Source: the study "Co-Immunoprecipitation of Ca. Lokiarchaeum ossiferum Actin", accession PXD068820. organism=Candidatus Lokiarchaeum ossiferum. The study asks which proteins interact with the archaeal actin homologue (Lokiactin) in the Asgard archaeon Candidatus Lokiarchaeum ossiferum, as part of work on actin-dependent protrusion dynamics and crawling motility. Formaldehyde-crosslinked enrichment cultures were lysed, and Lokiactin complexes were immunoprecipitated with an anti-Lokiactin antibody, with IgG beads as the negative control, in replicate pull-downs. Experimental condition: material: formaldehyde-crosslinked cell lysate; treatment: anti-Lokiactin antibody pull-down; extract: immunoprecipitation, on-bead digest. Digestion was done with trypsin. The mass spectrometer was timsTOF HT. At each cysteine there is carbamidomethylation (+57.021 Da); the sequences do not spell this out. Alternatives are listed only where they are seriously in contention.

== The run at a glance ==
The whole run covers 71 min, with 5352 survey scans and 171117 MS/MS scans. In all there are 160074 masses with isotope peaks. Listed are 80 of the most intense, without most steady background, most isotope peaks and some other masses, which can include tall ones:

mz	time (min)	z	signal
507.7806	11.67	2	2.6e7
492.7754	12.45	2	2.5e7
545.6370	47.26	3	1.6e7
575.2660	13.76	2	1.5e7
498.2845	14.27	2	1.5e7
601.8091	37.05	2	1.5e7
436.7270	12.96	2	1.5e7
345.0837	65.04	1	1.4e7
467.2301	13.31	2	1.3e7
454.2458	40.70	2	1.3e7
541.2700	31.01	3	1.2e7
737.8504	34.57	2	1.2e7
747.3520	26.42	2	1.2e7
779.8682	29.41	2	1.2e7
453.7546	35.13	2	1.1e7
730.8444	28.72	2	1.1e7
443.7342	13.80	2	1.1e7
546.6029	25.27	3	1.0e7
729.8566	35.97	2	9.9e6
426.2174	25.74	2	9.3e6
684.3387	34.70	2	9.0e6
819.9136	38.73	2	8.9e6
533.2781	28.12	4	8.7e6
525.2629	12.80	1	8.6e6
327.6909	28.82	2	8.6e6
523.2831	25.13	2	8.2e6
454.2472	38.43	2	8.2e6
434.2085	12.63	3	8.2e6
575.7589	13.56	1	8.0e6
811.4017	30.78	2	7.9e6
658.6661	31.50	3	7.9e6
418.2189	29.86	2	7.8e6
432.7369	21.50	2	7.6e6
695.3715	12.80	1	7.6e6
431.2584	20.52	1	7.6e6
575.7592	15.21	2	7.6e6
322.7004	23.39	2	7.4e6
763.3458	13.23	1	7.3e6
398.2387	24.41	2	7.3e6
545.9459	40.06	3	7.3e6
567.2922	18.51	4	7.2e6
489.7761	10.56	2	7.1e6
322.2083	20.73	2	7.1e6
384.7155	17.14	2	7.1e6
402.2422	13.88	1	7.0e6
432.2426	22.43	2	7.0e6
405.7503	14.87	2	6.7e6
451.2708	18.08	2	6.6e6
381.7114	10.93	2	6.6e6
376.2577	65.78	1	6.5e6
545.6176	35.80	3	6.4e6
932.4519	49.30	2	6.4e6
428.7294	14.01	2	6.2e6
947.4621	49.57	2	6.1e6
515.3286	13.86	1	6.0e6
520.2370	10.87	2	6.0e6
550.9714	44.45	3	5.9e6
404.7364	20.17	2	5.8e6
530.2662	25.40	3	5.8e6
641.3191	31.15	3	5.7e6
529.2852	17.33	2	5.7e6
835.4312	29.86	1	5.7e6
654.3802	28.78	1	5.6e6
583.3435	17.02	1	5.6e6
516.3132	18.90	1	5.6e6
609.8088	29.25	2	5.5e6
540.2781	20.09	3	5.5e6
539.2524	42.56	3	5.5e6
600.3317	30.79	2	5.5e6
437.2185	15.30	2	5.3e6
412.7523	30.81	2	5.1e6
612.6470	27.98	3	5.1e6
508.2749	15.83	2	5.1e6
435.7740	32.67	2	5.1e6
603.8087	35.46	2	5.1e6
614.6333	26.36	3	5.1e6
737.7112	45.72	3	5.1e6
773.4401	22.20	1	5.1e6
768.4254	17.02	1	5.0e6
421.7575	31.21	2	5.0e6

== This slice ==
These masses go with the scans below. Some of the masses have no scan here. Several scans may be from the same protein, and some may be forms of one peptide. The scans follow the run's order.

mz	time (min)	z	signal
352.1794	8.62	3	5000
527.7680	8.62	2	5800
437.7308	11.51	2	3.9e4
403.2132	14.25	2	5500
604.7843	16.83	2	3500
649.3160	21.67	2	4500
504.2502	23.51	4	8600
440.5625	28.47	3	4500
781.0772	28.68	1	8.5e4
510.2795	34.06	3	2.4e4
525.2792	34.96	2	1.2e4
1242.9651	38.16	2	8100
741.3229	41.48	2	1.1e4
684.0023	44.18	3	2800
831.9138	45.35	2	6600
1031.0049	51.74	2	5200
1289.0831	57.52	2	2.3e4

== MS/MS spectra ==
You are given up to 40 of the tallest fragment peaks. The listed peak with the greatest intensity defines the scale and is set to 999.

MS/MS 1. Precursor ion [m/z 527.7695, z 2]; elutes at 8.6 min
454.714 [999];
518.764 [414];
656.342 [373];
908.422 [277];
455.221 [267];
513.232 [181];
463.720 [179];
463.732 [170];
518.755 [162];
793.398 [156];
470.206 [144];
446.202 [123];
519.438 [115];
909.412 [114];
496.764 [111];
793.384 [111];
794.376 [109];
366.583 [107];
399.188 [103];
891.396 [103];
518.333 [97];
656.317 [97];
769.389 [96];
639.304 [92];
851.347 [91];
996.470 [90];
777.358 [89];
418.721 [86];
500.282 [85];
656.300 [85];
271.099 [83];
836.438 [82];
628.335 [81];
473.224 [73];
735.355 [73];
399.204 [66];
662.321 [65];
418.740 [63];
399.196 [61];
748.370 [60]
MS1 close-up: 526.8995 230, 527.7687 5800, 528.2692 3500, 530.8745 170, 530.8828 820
Putative IDs:
1) REIEQHDK, probability 95%
What each peak is: 454.714 b7++, 518.764 prec-H2O++, 656.342 b5, 908.422 b7, 793.398 b6, 446.202 b7-NH3++, 891.396 b7-NH3, 769.389 y6, 639.304 b5-NH3, 656.300 y5, 399.196 y3

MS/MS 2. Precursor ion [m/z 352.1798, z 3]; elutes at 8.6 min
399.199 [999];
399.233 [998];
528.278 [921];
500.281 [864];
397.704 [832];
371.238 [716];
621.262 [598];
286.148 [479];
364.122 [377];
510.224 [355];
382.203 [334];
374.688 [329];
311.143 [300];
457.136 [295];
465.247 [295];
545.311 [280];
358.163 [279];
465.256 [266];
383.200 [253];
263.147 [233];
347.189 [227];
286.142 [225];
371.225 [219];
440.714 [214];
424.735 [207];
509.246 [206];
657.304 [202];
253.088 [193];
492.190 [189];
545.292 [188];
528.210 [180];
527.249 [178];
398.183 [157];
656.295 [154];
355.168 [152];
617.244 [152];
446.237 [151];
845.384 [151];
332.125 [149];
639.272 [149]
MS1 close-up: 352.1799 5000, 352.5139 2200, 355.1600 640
Putative IDs:
1) REIEQHDK, probability 95%
What each peak is: 399.199 y3, 399.233 b3, 528.278 b4, 500.281 a4, 371.238 a3, 286.148 b2, 510.224 y4-NH3, 382.203 b3-NH3, 440.714 y7-H2O++, 509.246 y4-H2O, 527.249 y4, 656.295 y5, 639.272 y5-NH3

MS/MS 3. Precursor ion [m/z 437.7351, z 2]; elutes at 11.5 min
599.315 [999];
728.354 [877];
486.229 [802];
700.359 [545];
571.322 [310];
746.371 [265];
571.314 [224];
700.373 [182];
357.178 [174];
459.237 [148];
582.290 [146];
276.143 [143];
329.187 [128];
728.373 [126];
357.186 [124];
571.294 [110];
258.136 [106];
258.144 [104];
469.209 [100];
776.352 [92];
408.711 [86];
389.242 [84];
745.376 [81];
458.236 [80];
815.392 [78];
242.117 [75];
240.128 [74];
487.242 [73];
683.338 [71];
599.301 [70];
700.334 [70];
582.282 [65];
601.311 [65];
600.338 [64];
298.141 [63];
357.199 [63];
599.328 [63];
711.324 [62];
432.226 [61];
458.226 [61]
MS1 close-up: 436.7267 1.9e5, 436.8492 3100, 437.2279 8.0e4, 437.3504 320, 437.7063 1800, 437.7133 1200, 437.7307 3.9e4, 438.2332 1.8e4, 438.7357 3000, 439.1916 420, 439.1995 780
Putative IDs:
1) RAEELEK, probability 30%
2) another sequence or form, probability 70%
What each peak is: 599.315 b5, 728.354 b6, 486.229 b4, 700.359 y6-H2O, 571.322 a5, 582.290 b5-NH3, 357.186 b3, 258.144 y2-H2O, 469.209 b4-NH3, 389.242 y3, 458.236 a4, 711.324 b6-NH3

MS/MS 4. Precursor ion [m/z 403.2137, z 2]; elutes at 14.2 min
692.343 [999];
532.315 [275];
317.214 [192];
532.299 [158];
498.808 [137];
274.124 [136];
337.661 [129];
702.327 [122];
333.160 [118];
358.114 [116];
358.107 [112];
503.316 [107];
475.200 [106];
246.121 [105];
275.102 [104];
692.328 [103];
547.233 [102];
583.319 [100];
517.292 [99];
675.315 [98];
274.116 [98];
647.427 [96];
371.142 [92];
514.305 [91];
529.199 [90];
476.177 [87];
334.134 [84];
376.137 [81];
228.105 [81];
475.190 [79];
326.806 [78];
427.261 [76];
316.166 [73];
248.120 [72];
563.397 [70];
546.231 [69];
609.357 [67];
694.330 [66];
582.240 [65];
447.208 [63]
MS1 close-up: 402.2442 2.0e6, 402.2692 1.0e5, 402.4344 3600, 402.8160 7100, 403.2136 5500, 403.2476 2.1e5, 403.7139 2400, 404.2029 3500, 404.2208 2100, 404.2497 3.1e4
Putative IDs:
1) LCSQVAK, probability 80%
2) another sequence or form, probability 20%
What each peak is: 692.343 y6, 532.315 y5, 317.214 y3, 274.124 b2, 333.160 a3, 475.200 internal CSQV, 675.315 y6-NH3, 514.305 y5-H2O

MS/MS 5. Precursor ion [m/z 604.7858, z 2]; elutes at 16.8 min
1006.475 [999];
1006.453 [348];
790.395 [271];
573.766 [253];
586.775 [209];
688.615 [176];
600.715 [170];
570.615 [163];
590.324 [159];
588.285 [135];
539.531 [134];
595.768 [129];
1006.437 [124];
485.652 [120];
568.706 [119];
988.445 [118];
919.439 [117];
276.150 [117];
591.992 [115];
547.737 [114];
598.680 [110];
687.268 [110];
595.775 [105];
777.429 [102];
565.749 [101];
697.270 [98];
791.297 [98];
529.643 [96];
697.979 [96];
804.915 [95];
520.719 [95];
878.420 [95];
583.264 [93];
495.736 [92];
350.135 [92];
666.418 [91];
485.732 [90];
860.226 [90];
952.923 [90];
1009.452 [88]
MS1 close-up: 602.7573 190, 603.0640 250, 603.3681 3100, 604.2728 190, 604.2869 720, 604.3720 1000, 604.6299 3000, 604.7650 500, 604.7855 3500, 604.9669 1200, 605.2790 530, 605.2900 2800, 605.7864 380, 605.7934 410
Putative IDs:
1) TTSEEANEISK, probability 90%
What each peak is: 1006.475 y9, 790.395 y7, 590.324 y5, 988.445 y9-H2O, 919.439 y8, 595.775 prec-H2O++

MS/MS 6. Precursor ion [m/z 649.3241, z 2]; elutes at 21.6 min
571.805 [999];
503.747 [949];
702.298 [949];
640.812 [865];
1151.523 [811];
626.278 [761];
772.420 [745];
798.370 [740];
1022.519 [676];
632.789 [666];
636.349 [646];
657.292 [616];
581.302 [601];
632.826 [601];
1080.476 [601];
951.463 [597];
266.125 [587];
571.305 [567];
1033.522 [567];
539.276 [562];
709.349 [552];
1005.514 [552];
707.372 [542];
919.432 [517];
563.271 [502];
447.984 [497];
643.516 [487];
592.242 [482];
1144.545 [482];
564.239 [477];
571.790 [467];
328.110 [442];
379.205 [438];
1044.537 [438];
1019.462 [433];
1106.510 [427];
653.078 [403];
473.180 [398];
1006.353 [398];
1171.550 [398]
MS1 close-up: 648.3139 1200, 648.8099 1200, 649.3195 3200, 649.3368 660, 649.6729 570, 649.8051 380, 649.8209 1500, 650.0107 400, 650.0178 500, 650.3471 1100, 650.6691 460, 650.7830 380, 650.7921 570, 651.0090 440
Putative IDs:
1) HQINLEESEAK, probability 99%
What each peak is: 640.812 prec-NH3++, 1151.523 b10, 1080.476 b9, 951.463 b8, 266.125 b2, 919.432 y8, 563.271 y5, 571.790 y10-H2O++, 379.205 b3

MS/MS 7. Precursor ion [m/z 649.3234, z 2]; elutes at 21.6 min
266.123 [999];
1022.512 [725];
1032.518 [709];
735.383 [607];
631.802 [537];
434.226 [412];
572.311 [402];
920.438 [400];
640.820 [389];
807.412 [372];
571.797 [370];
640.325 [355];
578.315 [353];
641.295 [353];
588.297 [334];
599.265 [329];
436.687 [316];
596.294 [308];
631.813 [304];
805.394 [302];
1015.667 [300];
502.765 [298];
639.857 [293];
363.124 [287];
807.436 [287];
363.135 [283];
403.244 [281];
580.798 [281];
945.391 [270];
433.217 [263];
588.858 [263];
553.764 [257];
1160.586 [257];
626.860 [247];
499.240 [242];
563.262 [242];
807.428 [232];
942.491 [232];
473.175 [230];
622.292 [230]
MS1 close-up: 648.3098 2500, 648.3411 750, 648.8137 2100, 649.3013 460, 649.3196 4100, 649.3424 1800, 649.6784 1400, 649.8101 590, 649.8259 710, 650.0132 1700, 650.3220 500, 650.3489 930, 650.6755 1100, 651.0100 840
Putative IDs:
1) HQINLEESEAK, probability 99%
What each peak is: 266.123 b2, 1032.518 y9, 735.383 b6, 434.226 y4, 640.820 prec-NH3++, 571.797 y10-H2O++, 640.325 prec-H2O++, 805.394 y7, 580.798 y10++, 1160.586 y10, 563.262 y5

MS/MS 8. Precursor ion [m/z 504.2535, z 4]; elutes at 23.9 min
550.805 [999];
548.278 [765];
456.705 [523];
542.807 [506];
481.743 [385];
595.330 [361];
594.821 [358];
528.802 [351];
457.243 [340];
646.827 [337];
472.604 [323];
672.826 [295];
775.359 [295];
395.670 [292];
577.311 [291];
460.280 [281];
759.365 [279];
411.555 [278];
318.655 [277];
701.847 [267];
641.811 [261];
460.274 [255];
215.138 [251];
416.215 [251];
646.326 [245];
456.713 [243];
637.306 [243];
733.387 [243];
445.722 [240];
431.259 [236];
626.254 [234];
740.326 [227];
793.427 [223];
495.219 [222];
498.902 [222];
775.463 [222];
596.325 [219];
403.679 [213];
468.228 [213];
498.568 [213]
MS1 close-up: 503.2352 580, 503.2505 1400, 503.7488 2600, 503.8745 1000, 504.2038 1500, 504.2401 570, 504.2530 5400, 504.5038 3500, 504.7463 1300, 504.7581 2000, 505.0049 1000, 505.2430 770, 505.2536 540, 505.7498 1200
Putative IDs: no peptide assigned

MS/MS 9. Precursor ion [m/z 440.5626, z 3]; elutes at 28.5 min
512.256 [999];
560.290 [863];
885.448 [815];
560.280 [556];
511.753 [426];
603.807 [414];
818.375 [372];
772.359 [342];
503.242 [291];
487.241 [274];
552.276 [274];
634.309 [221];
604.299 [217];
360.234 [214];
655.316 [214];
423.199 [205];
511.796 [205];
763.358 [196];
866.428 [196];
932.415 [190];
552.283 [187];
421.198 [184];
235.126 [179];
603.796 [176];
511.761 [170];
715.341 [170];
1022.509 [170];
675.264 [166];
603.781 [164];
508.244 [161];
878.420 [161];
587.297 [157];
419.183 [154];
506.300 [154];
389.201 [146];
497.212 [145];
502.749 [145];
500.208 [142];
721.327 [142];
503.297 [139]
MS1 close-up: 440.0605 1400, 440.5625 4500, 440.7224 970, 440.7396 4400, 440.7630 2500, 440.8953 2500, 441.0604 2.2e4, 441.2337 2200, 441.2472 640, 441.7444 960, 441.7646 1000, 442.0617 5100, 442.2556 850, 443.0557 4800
Putative IDs:
1) LSPHLGYYNQK, probability 99%
What each peak is: 885.448 y7, 560.280 y9++, 511.753 y8++, 772.359 y6, 503.242 y8-NH3++, 552.276 y4, 604.299 y10++ isotope, 603.796 y10++, 715.341 y5, 1022.509 y8, 587.297 b10++

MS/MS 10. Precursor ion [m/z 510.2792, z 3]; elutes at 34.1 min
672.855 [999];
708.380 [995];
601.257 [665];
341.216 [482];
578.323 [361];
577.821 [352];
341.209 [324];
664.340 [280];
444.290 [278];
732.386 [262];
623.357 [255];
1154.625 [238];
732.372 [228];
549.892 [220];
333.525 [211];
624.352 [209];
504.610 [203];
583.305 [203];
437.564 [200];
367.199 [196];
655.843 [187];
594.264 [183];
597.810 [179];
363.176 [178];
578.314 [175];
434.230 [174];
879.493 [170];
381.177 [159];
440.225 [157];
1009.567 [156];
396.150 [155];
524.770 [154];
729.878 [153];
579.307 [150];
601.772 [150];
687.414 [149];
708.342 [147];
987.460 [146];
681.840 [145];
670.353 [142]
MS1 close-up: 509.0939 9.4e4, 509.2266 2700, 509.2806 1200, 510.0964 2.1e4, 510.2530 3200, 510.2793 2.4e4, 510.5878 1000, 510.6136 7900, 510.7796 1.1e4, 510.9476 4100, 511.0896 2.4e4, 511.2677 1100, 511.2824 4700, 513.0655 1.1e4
Putative IDs:
1) LAW(kyn)FQQKPGQPPK, probability 90%
What each peak is: 672.855 y11++, 708.380 y12++, 341.216 y3, 578.323 y10++ isotope, 577.821 y10++, 664.340 y11-NH3++, 623.357 y6, 1154.625 y10, 504.610 prec-NH3+++, 594.264 internal W(kyn)FQQ, 879.493 y8

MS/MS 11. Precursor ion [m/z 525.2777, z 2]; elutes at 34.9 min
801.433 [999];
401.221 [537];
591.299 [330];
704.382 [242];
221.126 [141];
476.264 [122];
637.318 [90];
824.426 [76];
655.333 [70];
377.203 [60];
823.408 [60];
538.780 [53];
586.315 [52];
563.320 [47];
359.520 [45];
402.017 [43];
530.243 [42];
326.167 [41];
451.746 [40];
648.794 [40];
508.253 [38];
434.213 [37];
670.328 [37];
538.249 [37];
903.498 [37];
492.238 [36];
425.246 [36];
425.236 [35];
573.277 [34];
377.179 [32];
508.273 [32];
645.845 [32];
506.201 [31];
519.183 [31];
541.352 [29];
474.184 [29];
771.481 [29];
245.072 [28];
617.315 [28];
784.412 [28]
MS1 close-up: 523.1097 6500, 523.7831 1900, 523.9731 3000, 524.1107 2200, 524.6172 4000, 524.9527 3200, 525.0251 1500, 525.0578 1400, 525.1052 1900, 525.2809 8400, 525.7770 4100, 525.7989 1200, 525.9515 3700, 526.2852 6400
Putative IDs:
1) FTPIDVTEK, probability 99%
What each peak is: 801.433 y7, 401.221 y7++, 591.299 y5, 704.382 y6, 221.126 a2, 655.333 internal PIDVTE, 377.203 y3, 451.746 y8++, 425.236 internal PIDV, 784.412 y7-NH3

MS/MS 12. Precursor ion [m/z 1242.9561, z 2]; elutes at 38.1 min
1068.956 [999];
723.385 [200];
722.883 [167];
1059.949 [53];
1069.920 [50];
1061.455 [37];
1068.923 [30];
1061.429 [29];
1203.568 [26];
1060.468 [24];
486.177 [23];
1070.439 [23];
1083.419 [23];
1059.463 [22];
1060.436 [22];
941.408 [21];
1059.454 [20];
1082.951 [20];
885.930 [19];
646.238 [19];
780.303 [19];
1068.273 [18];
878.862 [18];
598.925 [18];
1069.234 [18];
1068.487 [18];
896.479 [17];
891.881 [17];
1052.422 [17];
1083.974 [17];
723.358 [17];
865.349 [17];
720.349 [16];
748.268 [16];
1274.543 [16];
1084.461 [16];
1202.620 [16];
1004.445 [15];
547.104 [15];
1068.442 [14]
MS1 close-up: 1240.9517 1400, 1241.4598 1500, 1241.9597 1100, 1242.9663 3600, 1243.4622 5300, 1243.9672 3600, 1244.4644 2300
Putative IDs: not identified

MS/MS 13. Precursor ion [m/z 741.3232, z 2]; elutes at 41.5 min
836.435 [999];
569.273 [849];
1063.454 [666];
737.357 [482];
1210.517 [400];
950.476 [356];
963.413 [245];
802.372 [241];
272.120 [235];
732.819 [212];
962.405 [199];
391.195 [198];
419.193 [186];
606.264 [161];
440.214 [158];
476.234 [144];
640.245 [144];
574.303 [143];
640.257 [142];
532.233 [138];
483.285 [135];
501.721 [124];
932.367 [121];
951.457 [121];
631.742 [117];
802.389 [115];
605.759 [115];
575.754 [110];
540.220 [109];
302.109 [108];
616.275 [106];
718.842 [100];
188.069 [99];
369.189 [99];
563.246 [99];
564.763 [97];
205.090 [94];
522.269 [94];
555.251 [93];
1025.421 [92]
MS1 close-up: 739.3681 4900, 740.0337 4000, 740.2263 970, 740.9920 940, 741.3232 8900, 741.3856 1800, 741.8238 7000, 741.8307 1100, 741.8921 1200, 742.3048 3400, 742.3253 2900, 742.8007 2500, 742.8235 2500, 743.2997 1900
Putative IDs:
1) GDVFTCSVM(ox)HEAL, probability 90%
2) GDVFTCSVMH(ox)EAL, probability 10%
Positional isomers that this scan does not fully resolve.
What each peak is for the first candidate: 1063.454 y9, 1210.517 y10, 802.372 y7, 272.120 b3, 732.819 prec-NH3++, 962.405 y8, 391.195 a4, 419.193 b4, 606.264 y10++ isotope, 640.257 b11++, 532.233 y9++, 605.759 y10++, 616.275 y5

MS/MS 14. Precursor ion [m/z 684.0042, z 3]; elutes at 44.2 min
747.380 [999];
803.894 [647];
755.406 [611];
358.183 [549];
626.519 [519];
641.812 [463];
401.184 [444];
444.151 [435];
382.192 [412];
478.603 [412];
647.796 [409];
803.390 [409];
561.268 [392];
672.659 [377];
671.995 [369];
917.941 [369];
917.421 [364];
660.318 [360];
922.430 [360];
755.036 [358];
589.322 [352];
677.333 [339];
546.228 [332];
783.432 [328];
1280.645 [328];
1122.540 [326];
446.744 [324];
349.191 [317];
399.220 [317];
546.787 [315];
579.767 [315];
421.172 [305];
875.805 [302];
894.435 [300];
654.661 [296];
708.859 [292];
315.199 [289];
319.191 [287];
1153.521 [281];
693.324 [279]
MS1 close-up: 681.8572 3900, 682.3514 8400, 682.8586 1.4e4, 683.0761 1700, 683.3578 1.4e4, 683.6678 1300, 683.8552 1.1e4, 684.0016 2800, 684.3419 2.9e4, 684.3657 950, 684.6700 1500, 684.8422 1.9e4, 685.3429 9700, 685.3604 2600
Putative IDs:
1) SQDLMRPEAEHGFGLFSK picked at isotope +1, probability 45%
2) another sequence or form, probability 55%
What each peak is: 803.894 y14++ isotope, 755.406 y7, 647.796 b11++, 803.390 y14++, 446.744 y8++, 546.787 y10++, 654.661 y17+++

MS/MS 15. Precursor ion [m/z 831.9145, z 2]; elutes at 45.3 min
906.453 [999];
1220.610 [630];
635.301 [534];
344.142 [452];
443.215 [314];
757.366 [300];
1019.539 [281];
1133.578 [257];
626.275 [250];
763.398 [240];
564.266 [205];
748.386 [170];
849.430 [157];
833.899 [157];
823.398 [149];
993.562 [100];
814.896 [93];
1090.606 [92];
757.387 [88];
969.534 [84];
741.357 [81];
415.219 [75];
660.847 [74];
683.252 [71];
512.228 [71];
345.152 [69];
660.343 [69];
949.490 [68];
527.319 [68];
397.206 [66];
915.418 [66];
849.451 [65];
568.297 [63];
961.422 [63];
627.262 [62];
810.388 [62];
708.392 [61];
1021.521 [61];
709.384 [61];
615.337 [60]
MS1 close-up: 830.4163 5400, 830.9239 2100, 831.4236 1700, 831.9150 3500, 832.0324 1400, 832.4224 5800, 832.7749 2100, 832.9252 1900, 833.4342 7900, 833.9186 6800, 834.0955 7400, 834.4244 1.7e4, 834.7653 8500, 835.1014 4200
Putative IDs:
1) DDLVSNLGTIAGSGSEK, probability 99%
What each peak is: 906.453 y10, 1220.610 y13, 635.301 y7, 344.142 b3, 443.215 b4, 757.366 b7, 1019.539 y11, 1133.578 y12, 626.275 b6-H2O, 564.266 y6, 748.386 y8, 849.430 y9, 823.398 prec-NH3++, 415.219 a4, 660.847 y14++ isotope, 512.228 b5-H2O, 660.343 y14++, 627.262 b6-NH3

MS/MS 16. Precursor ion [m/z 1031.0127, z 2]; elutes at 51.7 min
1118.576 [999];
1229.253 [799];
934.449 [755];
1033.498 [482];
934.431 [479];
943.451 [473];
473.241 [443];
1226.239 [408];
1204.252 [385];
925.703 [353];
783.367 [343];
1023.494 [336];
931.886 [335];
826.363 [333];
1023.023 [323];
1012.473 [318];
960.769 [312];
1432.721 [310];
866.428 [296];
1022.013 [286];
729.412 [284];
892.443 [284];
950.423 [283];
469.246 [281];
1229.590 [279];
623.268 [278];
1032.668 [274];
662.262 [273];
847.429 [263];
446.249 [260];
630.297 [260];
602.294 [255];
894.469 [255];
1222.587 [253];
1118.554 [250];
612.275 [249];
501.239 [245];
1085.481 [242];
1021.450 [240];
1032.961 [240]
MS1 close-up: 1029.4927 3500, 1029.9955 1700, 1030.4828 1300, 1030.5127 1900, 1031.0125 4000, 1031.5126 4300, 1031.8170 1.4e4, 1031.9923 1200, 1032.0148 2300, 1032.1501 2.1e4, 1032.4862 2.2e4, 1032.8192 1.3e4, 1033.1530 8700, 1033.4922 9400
Putative IDs:
1) SDIQNASQVAIDESESVLR, probability 60%
2) another sequence or form, probability 40%
What each peak is: 1118.576 y10, 934.449 y8, 943.451 b9, 826.363 b8-H2O, 1432.721 y13, 1022.013 prec-H2O++

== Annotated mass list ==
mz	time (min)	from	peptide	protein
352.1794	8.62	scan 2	REIEQHDK	Phage protein (A0ABY6HUU8)
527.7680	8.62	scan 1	REIEQHDK	Phage protein (A0ABY6HUU8)
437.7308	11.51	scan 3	RAEELEK (only a guess)	Phage protein (A0ABY6HUU8), if the peptide is right
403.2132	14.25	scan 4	LCSQVAK (uncertain)	rpl13, if the peptide is right
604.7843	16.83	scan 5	TTSEEANEISK	Chromosome partition protein Smc (A0ABY6HSX0)
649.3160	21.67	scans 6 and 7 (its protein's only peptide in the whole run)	HQINLEESEAK	histidine kinase (A0ABY6HVF1) (rests on one peptide)
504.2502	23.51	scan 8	unknown	-
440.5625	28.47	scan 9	LSPHLGYYNQK	Chaperone protein HtpG (A0ABY6I159)
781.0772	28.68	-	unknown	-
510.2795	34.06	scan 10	LAW(kyn)FQQKPGQPPK	-
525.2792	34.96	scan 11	FTPIDVTEK	Chaperone protein HtpG (A0ABY6I159)
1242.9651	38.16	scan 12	unknown	-
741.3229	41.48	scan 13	GDVFTCSVM(ox)HEAL (site uncertain)	-
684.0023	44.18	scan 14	SQDLMRPEAEHGFGLFSK picked at isotope +1 (only a guess)	Chaperone protein HtpG (A0ABY6I159), if the peptide is right
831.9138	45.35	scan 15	DDLVSNLGTIAGSGSEK	Chaperone protein HtpG (A0ABY6I159)
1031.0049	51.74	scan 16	SDIQNASQVAIDESESVLR (uncertain)	Chromosome partition protein Smc (A0ABY6HSX0), if the peptide is right
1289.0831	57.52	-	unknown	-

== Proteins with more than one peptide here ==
- Scans 9, 11 and 15: 3 peptides of Chaperone protein HtpG (NEF87_004719, A0ABY6I159). These scans cover residues 88-104, 487-497 and 536-544 of its 751 residues. Scan 14 may belong here too.